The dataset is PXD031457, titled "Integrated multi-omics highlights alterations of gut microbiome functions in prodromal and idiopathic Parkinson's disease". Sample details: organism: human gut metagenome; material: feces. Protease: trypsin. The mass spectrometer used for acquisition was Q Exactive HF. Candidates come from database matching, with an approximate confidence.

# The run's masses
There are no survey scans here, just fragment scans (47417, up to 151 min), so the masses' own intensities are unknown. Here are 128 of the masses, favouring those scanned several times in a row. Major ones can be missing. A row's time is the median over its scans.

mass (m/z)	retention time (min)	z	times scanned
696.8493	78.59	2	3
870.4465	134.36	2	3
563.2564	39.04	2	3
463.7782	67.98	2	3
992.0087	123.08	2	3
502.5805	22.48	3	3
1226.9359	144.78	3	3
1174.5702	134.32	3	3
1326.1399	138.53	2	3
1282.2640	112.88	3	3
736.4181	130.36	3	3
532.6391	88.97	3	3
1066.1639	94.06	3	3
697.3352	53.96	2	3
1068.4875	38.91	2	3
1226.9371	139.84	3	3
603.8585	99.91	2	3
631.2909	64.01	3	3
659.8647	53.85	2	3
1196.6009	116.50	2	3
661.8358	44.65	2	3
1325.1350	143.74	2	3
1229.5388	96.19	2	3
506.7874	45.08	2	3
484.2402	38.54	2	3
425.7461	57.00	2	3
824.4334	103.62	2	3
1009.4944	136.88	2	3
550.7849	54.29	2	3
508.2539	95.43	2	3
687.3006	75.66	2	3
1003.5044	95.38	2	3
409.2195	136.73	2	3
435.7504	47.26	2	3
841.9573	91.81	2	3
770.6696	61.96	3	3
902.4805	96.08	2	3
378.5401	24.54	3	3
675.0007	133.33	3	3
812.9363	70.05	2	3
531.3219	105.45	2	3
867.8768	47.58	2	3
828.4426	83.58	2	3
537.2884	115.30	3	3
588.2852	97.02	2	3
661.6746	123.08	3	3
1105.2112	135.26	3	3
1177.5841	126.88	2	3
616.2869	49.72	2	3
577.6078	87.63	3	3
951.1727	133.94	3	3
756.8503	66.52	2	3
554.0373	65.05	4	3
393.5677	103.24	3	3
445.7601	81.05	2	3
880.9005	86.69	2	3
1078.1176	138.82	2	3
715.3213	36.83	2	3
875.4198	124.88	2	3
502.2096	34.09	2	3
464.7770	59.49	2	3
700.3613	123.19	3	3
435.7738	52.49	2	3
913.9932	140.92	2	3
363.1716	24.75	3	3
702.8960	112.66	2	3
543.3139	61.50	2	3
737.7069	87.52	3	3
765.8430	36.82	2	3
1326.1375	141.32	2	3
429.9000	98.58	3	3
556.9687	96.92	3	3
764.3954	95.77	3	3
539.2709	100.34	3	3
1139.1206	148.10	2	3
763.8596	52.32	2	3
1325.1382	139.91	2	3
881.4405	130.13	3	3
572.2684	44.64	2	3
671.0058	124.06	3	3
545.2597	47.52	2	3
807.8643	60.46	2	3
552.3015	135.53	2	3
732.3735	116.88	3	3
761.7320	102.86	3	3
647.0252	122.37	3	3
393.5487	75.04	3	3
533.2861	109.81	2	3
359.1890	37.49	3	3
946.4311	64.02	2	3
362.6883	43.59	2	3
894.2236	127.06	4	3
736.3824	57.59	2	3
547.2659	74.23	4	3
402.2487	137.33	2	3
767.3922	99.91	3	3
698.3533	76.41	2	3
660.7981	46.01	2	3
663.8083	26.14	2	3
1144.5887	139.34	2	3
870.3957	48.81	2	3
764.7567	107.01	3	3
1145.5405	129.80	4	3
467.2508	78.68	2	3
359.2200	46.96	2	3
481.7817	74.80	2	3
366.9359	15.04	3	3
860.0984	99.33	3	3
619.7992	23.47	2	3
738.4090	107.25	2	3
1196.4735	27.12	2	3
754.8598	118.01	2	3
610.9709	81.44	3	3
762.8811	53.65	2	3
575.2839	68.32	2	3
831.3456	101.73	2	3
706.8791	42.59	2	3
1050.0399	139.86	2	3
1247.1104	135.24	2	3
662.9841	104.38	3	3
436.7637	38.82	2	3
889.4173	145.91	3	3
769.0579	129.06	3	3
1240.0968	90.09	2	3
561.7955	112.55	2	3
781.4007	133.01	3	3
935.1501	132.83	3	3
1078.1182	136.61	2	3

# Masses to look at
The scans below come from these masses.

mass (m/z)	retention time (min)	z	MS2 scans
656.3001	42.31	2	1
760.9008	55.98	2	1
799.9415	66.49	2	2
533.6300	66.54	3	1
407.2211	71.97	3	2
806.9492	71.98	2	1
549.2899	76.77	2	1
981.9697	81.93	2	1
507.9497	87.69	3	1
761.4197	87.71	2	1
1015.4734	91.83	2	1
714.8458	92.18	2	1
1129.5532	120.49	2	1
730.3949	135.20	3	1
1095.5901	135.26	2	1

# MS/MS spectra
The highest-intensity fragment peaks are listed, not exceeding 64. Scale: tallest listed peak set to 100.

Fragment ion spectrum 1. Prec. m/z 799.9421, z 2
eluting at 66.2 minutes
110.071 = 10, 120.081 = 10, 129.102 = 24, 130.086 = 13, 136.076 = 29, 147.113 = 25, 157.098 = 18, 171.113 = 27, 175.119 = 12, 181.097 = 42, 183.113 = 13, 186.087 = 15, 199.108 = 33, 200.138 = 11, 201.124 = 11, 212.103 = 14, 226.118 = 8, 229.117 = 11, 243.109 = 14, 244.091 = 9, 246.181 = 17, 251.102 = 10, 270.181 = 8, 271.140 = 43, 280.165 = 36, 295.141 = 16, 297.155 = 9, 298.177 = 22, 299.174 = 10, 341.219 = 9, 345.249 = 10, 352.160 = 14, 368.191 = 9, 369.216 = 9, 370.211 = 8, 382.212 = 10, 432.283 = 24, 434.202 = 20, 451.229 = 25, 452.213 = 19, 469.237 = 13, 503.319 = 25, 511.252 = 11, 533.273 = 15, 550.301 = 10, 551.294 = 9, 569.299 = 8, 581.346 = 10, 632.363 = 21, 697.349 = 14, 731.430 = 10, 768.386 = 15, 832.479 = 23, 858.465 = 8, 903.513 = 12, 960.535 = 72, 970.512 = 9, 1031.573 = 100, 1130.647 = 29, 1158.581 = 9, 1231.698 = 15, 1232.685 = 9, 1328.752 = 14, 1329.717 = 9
Rank 1: VGNPTVAGATVEASVVK (99%)
Labelled peaks: {"y11": 1031.573, "y10": 960.535, "b3": 271.140, "PT-H2O internal": 181.097, "PTV-H2O internal": 280.165, "PT internal": 199.108, "y12": 1130.647, "VA internal": 171.113, "y5": 503.319, "b5-H2O": 451.229, "y1": 147.113, "y4": 432.283, "a2": 129.102, "y8": 832.479, "PTV internal": 298.177, "y6": 632.363, "b5-NH3": 452.213, "b2": 157.098, "y2": 246.181, "y13": 1231.698, "y14": 1328.752, "NP internal": 212.103, "TV-H2O internal": 183.113, "b5": 469.237, "y1-NH3": 130.086, "y9": 903.513, "TV internal": 201.124, "VE internal": 229.117, "y7": 731.430, "b6-H2O": 550.301, "y3": 345.249, "b4": 368.191}

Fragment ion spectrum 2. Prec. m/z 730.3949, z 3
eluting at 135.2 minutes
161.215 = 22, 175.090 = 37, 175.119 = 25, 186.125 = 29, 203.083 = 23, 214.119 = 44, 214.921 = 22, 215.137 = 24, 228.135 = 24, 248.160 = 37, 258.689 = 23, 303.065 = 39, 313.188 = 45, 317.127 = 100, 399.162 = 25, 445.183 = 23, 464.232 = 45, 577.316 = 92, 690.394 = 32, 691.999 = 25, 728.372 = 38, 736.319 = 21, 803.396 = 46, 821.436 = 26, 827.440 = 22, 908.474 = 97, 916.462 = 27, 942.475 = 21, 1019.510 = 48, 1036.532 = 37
Rank 1: MANIAQVVNVLQSMILTDTK (99%)
Labelled peaks: {"b3": 317.127, "y8": 908.474, "y5": 577.316, "y9-NH3": 1019.510, "IAQ internal": 313.188, "y4": 464.232, "VN internal": 214.119, "b7": 728.372, "y9": 1036.532, "a2": 175.090, "y2": 248.160, "y6": 690.394, "y7": 821.436, "LT internal": 215.137, "NI internal": 228.135, "b2": 203.083, "b8": 827.440}

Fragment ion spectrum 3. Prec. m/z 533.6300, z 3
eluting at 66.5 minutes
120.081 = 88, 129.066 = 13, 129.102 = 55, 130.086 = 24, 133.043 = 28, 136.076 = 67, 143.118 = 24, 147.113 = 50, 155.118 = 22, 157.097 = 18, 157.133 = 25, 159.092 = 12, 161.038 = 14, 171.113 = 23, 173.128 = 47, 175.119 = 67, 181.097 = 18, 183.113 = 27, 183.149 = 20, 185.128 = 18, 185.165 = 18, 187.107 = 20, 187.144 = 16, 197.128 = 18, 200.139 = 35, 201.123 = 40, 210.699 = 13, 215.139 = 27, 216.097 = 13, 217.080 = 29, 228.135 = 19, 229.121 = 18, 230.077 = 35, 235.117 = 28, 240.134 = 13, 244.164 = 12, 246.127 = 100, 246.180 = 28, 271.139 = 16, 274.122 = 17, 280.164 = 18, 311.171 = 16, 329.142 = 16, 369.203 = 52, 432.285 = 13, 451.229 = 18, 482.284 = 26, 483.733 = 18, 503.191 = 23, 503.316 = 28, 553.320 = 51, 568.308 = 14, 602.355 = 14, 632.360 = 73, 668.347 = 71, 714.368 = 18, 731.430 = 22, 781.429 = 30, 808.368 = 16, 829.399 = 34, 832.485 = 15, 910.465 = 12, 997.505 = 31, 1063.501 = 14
The same neutral mass as scan 1, at another charge and at about the same time. Shared peaks include scan 1's b3, y1, y2, y4, y5, y6, y7 and y8.
Rank 1: VGNPTVAGATVEASVVK (99%)
Labelled peaks: {"y6": 632.360, "a2": 129.102, "y1": 147.113, "y3^2": 173.128, "y2": 246.180, "y5": 503.316, "y1-NH3": 130.086, "y7": 731.430, "VAG internal": 228.135, "b2": 157.097, "b5-H2O": 451.229, "b3": 271.139, "y8": 832.485, "b6": 568.308, "y4": 432.285}

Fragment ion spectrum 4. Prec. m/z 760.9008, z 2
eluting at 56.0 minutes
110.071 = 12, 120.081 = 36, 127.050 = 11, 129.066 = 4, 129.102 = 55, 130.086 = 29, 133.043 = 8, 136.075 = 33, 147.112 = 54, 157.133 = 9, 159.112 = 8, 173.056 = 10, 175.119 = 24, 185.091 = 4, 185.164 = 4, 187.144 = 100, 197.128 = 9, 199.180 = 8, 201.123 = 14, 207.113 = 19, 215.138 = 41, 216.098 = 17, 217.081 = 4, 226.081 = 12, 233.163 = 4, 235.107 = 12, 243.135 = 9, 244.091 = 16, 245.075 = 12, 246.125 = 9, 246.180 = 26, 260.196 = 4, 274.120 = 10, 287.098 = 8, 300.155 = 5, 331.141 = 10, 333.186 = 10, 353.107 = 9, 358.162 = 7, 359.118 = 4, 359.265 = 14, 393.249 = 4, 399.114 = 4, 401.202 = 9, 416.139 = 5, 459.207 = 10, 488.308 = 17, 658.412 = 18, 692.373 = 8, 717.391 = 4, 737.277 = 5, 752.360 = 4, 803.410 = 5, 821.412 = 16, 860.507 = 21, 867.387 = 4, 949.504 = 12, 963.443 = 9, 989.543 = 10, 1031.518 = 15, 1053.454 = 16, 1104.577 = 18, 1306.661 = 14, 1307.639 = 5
Rank 1: TIEDLKENGQFVK (99%)
Labelled peaks: {"a2": 187.144, "y1-H2O": 129.102, "y1": 147.112, "b2": 215.138, "Imm-F": 120.081, "y1-NH3": 130.086, "y2": 246.180, "y7": 821.412, "y11": 1306.661, "y8": 949.504, "b4": 459.207, "b2-H2O": 197.128, "y6": 692.373, "IED internal": 358.162, "y7-H2O": 803.410, "y3": 393.249}

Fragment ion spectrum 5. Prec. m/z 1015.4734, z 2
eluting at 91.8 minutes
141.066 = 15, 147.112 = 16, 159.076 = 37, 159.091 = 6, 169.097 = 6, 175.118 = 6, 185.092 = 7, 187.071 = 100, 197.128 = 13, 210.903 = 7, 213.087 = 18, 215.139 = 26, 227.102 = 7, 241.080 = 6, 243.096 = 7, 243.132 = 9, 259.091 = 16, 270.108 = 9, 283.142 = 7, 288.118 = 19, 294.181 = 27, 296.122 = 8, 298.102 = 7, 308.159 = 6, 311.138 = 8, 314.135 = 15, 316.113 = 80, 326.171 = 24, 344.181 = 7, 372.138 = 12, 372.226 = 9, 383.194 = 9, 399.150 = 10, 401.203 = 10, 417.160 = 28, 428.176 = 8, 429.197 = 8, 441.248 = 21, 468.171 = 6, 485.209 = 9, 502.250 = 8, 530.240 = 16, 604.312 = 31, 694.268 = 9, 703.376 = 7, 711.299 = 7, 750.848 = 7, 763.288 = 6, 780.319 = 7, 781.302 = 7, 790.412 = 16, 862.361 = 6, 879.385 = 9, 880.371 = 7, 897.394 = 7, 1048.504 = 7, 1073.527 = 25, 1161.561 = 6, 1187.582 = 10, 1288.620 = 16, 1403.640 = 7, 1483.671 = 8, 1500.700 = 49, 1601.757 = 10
Rank 1: GEEITPDTNGPESVYFFK (99%)
Labelled peaks: {"b2": 187.071, "b3": 316.113, "y13": 1500.700, "a2": 159.076, "y4": 604.312, "y2": 294.181, "IT internal": 215.139, "y9": 1073.527, "EIT-H2O internal": 326.171, "y3": 441.248, "a3": 288.118, "PD internal": 213.087, "y1": 147.112, "y11": 1288.620, "EE internal": 259.091, "b5": 530.240, "y6": 790.412, "TPD internal": 314.135, "IT-H2O internal": 197.128, "a4": 401.203, "y14": 1601.757, "EI internal": 243.132, "a5": 502.250, "PDTN internal": 428.176, "TPD-H2O internal": 296.122, "b4": 429.197, "YF internal": 311.138, "y13-NH3": 1483.671, "PD-CO internal": 185.092, "y5": 703.376, "y13^2": 750.848, "YF-CO internal": 283.142, "y12": 1403.640, "b3-H2O": 298.102, "PE internal": 227.102, "EIT internal": 344.181, "EE-H2O internal": 241.080}

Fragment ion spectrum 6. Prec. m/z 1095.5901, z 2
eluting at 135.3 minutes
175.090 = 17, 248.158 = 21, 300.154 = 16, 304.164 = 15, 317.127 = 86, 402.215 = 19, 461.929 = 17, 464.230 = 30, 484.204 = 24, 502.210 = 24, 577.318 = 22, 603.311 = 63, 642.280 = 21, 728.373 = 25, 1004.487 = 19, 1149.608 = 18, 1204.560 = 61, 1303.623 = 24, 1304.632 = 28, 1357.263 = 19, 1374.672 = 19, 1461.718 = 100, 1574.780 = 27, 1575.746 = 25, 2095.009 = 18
Rank 1: MANIAQVVNVLQSMILTDTK at M+1 (90%)
Labelled peaks: {"b3": 317.127, "y4": 464.230, "b7": 728.373, "y5": 577.318, "y2": 248.158, "y10": 1149.608, "a2": 175.090}

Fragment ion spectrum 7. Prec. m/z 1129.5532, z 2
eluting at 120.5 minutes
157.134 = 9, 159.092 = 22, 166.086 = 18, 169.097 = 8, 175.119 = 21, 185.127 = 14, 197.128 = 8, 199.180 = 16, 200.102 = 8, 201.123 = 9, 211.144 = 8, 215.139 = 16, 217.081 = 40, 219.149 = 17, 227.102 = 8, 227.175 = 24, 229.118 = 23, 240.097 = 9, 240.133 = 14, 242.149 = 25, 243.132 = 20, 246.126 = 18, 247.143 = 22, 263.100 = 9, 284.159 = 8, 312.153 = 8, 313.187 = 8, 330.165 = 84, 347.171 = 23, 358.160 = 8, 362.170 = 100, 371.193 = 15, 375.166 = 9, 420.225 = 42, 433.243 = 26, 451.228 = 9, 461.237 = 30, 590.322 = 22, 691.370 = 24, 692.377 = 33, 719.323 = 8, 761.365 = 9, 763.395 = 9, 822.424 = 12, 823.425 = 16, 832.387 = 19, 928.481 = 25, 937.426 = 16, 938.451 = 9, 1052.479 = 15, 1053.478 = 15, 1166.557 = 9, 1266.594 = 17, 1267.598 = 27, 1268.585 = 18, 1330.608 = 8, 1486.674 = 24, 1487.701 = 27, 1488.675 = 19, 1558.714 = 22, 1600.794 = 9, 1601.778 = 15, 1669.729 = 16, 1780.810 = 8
Rank 1: TDLLEQAGYTIDDMTGISWK at M+1 (90%)
Labelled peaks: {"b3": 330.165, "y3": 420.225, "b2": 217.081, "y6 M+1": 692.377, "y11 M+1": 1267.598, "y6": 691.370, "y13": 1486.674, "Imm-W": 159.092, "y5": 590.322, "y11": 1266.594, "y8": 937.426, "y7 M+1": 823.425, "LEQ internal": 371.193, "y9 M+1": 1053.478, "y9": 1052.479, "y7": 822.424, "b3-H2O": 312.153}

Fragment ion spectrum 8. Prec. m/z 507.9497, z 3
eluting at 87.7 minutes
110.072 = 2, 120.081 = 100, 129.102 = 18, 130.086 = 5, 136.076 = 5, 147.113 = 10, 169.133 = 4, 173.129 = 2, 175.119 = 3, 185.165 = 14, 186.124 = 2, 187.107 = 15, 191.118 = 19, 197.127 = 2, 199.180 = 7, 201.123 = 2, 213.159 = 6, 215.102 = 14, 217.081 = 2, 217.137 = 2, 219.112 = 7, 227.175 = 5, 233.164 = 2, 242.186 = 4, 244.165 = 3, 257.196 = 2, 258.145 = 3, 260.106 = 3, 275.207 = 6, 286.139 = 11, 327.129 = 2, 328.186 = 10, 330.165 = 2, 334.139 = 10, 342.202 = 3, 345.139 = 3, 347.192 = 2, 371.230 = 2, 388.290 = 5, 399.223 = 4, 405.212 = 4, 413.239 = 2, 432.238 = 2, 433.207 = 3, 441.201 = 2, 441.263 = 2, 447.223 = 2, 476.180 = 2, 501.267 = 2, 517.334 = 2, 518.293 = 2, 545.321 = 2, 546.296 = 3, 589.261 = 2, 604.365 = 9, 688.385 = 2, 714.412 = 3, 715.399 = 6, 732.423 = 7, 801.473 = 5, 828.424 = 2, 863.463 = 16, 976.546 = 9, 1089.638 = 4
Rank 1: FADVLLMQSELKK (99%)
Labelled peaks: {"Imm-F": 120.081, "a2": 191.118, "y1-H2O": 129.102, "y7": 863.463, "DV-CO internal": 187.107, "VL-CO internal": 185.165, "DV internal": 215.102, "ADV internal": 286.139, "b3": 334.139, "DVL internal": 328.186, "y1": 147.113, "y8": 976.546, "y5": 604.365, "b2": 219.112, "y6": 732.423, "LL-CO internal": 199.180, "VL internal": 213.159, "y2": 275.207, "y6-NH3": 715.399, "y1-NH3": 130.086, "LL internal": 227.175, "y3": 388.290, "ADVL internal": 399.223, "LK internal": 242.186, "a4": 405.212, "y9": 1089.638, "b5": 546.296, "MQ internal": 260.106, "b4": 433.207, "y6-H2O": 714.412, "QSE internal": 345.139, "SE internal": 217.081, "ELK internal": 371.230, "MQSE internal": 476.180, "SEL internal": 330.165, "y4": 517.334, "y7^2": 432.238, "a5": 518.293, "y9^2": 545.321, "QSE-H2O internal": 327.129, "y2-H2O": 257.196}

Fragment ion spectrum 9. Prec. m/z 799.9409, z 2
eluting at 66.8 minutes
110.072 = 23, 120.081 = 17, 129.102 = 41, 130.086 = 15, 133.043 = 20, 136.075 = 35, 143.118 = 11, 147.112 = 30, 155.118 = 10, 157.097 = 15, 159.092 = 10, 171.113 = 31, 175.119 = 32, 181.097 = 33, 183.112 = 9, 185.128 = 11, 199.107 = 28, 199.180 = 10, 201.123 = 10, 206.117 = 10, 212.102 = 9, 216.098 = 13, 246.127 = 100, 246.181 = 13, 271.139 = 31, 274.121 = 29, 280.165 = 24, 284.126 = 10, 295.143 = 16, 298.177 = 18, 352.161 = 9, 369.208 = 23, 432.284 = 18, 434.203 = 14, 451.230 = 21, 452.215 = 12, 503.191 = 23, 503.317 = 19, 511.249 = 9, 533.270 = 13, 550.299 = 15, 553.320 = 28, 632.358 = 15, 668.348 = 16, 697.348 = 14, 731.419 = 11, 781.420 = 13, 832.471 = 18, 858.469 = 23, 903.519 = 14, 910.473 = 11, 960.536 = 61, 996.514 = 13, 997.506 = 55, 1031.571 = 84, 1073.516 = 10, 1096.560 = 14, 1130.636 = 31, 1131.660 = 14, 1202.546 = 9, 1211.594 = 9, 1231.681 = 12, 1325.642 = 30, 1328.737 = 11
Same neutral mass as scan 3, at another charge and at about the same time. Shared peaks include scan 3's b3, y1, y2, y4, y5, y6, y7 and y8.
Rank 1: VGNPTVAGATVEASVVK (99%)
Labelled peaks: {"y11": 1031.571, "y10": 960.536, "a2": 129.102, "b3": 271.139, "y12": 1130.636, "y1": 147.112, "PTV-H2O internal": 280.165, "b5-H2O": 451.230, "y5": 503.317, "y8": 832.471, "PTV internal": 298.177, "y4": 432.284, "y1-NH3": 130.086, "y6": 632.358, "b2": 157.097, "b6-H2O": 550.299, "y9": 903.519, "b12": 1096.560, "y2": 246.181, "y13": 1231.681, "b5-NH3": 452.215, "y7": 731.419, "y14": 1328.737}

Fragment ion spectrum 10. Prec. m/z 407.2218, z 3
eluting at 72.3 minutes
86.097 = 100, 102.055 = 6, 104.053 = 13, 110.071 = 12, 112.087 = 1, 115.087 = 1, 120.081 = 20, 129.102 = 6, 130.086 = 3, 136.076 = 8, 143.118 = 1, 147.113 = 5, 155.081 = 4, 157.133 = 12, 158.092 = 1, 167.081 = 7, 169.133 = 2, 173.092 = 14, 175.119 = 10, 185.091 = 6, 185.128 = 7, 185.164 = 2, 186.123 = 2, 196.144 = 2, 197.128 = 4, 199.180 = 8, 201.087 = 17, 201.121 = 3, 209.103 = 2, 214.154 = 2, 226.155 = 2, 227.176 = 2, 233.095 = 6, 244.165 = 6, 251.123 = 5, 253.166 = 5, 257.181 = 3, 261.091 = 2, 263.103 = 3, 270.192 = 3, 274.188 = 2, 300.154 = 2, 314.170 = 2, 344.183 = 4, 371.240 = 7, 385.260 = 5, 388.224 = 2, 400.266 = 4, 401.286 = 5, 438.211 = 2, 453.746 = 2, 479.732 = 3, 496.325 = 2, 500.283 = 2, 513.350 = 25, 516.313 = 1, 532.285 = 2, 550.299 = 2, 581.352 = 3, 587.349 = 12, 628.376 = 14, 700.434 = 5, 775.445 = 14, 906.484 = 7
Rank 1: IAEMFDLRPK (99%)
Labelled peaks: {"Imm-L/I": 86.097, "y4": 513.350, "Imm-F": 120.081, "AE internal": 201.087, "y5": 628.376, "AE-CO internal": 173.092, "y6": 775.445, "Imm-M": 104.053, "a2": 157.133, "y7": 906.484, "b2": 185.128, "Imm-E": 102.055, "y1-H2O": 129.102, "EM-CO internal": 233.095, "y2": 244.165, "y1": 147.113, "y3": 400.266, "LR internal": 270.192, "y1-NH3": 130.086, "y4^2": 257.181, "FD internal": 263.103, "y6^2": 388.224, "FDLR internal": 532.285, "b3": 314.170, "y4-NH3": 496.325, "y7^2": 453.746, "EM internal": 261.091, "y2-H2O": 226.155, "Imm-R-NH3": 112.087}

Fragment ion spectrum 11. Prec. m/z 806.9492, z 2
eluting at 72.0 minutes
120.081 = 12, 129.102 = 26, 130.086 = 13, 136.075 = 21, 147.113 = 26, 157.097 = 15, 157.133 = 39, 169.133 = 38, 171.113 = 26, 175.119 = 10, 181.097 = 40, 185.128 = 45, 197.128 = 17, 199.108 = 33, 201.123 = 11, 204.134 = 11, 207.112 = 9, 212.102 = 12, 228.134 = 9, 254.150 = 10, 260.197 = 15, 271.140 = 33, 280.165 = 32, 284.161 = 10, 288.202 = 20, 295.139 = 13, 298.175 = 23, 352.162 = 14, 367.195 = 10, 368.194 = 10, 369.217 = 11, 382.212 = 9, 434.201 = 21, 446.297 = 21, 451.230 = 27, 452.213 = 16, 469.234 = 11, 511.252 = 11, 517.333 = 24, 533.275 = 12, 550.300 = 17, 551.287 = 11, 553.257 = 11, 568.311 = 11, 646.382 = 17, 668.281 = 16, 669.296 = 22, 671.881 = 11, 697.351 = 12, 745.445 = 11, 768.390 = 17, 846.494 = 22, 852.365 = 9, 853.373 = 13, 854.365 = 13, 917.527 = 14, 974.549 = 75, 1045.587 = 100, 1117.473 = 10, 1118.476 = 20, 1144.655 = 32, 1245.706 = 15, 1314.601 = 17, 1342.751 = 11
Rank 1: none found

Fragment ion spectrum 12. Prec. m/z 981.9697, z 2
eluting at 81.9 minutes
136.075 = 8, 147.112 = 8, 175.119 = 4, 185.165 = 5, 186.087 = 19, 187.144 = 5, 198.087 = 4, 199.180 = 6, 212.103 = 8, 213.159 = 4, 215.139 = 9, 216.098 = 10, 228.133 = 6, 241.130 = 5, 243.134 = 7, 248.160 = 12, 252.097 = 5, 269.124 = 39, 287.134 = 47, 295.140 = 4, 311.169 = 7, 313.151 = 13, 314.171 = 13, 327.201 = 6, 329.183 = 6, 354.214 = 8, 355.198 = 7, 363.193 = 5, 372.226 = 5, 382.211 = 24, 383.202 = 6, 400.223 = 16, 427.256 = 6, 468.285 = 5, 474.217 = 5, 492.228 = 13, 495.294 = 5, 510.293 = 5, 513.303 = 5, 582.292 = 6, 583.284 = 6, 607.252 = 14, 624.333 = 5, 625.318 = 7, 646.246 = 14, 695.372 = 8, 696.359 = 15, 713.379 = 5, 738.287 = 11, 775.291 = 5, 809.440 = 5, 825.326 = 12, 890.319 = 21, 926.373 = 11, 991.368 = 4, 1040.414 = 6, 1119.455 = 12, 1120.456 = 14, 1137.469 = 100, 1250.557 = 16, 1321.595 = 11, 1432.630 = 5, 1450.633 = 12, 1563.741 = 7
Rank 1: ANTLIEALPNTSMDEDTK (99%)
Labelled peaks: {"y10": 1137.469, "b3": 287.134, "b3-H2O": 269.124, "b4-H2O": 382.211, "b2": 186.087, "y11": 1250.557, "b4": 400.223, "b7-NH3": 696.359, "y5": 607.252, "PNTSMD internal": 646.246, "y10-NH3": 1120.456, "PNT internal": 313.151, "y4": 492.228, "IEA internal": 314.171, "y2": 248.160, "y10-H2O": 1119.455, "y13": 1450.633, "y7": 825.326, "y12": 1321.595, "y8": 926.373, "y6": 738.287, "NT internal": 216.098, "TL internal": 215.139, "y1": 147.112, "PN internal": 212.103, "b7-H2O": 695.372, "IE internal": 243.134, "NTL-H2O internal": 311.169, "b6-NH3": 625.318, "y9": 1040.414, "NTL internal": 329.183, "LIEA internal": 427.256, "a4": 372.226, "b6-H2O": 624.333, "b5": 513.303, "b5-H2O": 495.294, "y13-H2O": 1432.630, "b8-NH3": 809.440, "b7": 713.379, "y4-H2O": 474.217, "TL-CO internal": 187.144, "PNT-H2O internal": 295.140, "NT-H2O internal": 198.087}

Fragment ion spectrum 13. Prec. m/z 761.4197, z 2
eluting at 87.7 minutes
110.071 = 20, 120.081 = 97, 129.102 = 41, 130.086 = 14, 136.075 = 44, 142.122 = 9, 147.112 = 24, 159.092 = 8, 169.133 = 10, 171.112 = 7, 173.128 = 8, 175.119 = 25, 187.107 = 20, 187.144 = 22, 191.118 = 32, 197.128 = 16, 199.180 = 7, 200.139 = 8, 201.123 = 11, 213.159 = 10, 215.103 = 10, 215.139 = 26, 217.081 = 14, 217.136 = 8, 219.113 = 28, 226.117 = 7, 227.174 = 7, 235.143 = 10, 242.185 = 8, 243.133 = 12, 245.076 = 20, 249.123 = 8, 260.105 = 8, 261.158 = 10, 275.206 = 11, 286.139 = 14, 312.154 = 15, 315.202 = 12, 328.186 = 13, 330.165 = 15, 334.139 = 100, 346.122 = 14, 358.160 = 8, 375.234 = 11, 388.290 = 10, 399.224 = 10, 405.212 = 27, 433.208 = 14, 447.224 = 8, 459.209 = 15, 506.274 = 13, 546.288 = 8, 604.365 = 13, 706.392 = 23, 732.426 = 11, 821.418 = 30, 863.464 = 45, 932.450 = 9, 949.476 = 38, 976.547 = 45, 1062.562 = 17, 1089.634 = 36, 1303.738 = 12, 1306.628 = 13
Same neutral mass as scan 8, in a different charge state and at about the same time. The peaks in common include scan 8's y1, y2, y3, y5, y6, y7, y8 and y9.
Rank 1: FADVLLMQSELKK (99%)
Labelled peaks: {"b3": 334.139, "Imm-F": 120.081, "y7": 863.464, "y8": 976.547, "y1-H2O": 129.102, "y9": 1089.634, "a2": 191.118, "b2": 219.113, "a4": 405.212, "EL-CO internal": 215.139, "y1": 147.112, "DV-CO internal": 187.107, "SEL-H2O internal": 312.154, "SEL internal": 330.165, "b4": 433.208, "SE internal": 217.081, "ADV internal": 286.139, "y1-NH3": 130.086, "y5": 604.365, "DVL internal": 328.186, "y11": 1303.738, "EL internal": 243.133, "y2": 275.206, "y6": 732.426, "ADVL internal": 399.224, "DV internal": 215.103, "VL internal": 213.159, "y3": 388.290, "LK internal": 242.185, "MQ internal": 260.105, "b5": 546.288, "LL internal": 227.174, "LL-CO internal": 199.180}

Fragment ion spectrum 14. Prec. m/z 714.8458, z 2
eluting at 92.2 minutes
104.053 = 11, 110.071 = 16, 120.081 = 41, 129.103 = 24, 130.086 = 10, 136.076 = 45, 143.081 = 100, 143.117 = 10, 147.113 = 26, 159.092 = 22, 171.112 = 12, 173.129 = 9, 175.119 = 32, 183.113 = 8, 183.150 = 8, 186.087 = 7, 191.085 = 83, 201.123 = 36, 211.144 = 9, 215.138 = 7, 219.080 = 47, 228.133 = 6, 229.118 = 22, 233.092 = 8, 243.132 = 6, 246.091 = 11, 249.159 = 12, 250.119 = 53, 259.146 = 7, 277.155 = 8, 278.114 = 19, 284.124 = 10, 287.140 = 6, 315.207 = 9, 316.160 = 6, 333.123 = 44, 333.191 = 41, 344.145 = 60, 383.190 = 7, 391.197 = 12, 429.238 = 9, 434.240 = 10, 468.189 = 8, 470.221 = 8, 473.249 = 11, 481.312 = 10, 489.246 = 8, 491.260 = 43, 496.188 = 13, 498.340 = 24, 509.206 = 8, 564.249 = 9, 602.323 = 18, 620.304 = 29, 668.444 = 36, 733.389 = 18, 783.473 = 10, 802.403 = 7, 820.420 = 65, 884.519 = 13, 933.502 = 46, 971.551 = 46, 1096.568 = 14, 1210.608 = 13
Rank 1: SMNYLSLEGTWK (99%)
Labelled peaks: {"a2": 191.085, "y7": 820.420, "NY-CO internal": 250.119, "b2": 219.080, "y8": 933.502, "Imm-Y": 136.076, "b3": 333.123, "y4": 491.260, "y2": 333.191, "LS internal": 201.123, "y5": 620.304, "y1": 147.113, "y1-H2O": 129.103, "Imm-W": 159.092, "NY internal": 278.114, "y6": 733.389, "y9": 1096.568, "y10": 1210.608, "b4": 496.188, "YL-CO internal": 249.159, "NYL internal": 391.197, "Imm-M": 104.053, "y4-H2O": 473.249, "MN internal": 246.091, "y3": 434.240, "y1-NH3": 130.086, "LS-CO internal": 173.129, "YL internal": 277.155, "a4": 468.189, "LS-H2O internal": 183.113, "LE-CO internal": 215.138, "y7-H2O": 802.403, "LE internal": 243.132}

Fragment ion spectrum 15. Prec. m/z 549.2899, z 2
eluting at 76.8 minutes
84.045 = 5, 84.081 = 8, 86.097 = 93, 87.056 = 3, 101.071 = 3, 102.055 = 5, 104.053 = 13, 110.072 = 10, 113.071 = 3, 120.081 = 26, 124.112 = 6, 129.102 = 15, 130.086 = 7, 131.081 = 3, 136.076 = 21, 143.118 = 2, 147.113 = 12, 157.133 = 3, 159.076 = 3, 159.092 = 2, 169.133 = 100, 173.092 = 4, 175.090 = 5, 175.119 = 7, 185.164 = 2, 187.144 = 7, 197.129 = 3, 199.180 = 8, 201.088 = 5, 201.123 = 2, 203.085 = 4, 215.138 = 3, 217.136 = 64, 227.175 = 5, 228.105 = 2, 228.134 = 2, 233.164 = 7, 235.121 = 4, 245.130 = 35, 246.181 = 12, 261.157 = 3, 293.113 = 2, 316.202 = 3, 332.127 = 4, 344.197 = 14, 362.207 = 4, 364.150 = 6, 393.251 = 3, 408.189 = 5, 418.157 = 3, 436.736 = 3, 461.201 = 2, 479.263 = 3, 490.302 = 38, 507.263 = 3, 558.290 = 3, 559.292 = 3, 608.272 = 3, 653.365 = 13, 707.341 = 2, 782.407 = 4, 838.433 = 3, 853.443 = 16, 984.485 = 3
Rank 1: LMAEYPFVK (99%)
Labelled peaks: {"Imm-L/I": 86.097, "a2": 217.136, "y4": 490.302, "b2": 245.130, "Imm-F": 120.081, "Imm-Y": 136.076, "y7": 853.443, "y1-H2O": 129.102, "PFV internal": 344.197, "Imm-M": 104.053, "y5": 653.365, "y1": 147.113, "y2": 246.181, "Imm-K-NH3": 84.081, "y1-NH3": 130.086, "AEY internal": 364.150, "Imm-E": 102.055, "Imm-E-H2O": 84.045, "AE internal": 201.088, "MA-CO internal": 175.090, "YPF internal": 408.189, "MA internal": 203.085, "MAE internal": 332.127, "y6": 782.407, "AE-CO internal": 173.092, "y8": 984.485, "y3": 393.251, "b5": 608.272, "EY internal": 293.113, "AEYP internal": 461.201}

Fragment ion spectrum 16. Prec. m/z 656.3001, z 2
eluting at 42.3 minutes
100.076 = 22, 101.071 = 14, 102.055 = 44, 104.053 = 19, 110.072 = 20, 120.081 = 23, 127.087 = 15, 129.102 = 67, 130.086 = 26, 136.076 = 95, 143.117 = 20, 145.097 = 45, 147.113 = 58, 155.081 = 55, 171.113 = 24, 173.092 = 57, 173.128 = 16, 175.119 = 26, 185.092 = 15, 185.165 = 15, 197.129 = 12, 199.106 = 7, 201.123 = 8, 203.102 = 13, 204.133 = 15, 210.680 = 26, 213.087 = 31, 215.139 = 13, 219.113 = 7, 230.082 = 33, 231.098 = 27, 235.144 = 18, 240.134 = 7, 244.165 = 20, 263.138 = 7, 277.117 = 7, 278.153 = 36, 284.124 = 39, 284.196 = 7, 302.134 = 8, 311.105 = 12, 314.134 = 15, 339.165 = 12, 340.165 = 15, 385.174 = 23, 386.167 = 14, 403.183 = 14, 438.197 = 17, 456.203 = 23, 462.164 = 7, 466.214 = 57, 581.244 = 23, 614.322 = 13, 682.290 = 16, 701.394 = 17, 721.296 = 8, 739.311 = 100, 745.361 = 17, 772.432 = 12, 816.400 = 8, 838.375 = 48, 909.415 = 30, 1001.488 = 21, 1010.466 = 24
Rank 1: ATETAVGTDGMMK (99%)
Labelled peaks: {"y7": 739.311, "y1-H2O": 129.102, "y1": 147.113, "b2": 173.092, "y4": 466.214, "b2-H2O": 155.081, "y8": 838.375, "a2": 145.097, "Imm-E": 102.055, "b3-H2O": 284.124, "y2": 278.153, "TE-H2O internal": 213.087, "y9": 909.415, "TE internal": 231.098, "y1-NH3": 130.086, "y10": 1010.466, "AV internal": 171.113, "y5": 581.244, "b5-H2O": 456.203, "b4-H2O": 385.174, "AV-CO internal": 143.117, "Imm-M": 104.053, "y6": 682.290, "b4": 403.183, "TE-CO internal": 203.102, "y7-H2O": 721.296, "b3": 302.134}

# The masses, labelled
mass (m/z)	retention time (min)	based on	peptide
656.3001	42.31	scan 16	ATETAVGTDGMMK
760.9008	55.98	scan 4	TIEDLKENGQFVK
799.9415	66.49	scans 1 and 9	VGNPTVAGATVEASVVK
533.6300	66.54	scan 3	VGNPTVAGATVEASVVK
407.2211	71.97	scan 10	IAEMFDLRPK
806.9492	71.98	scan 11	not assigned
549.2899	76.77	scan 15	LMAEYPFVK
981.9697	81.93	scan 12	ANTLIEALPNTSMDEDTK
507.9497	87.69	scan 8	FADVLLMQSELKK
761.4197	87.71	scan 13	FADVLLMQSELKK
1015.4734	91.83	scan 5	GEEITPDTNGPESVYFFK
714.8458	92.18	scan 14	SMNYLSLEGTWK
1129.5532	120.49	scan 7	TDLLEQAGYTIDDMTGISWK at M+1
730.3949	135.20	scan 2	MANIAQVVNVLQSMILTDTK
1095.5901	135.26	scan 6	MANIAQVVNVLQSMILTDTK at M+1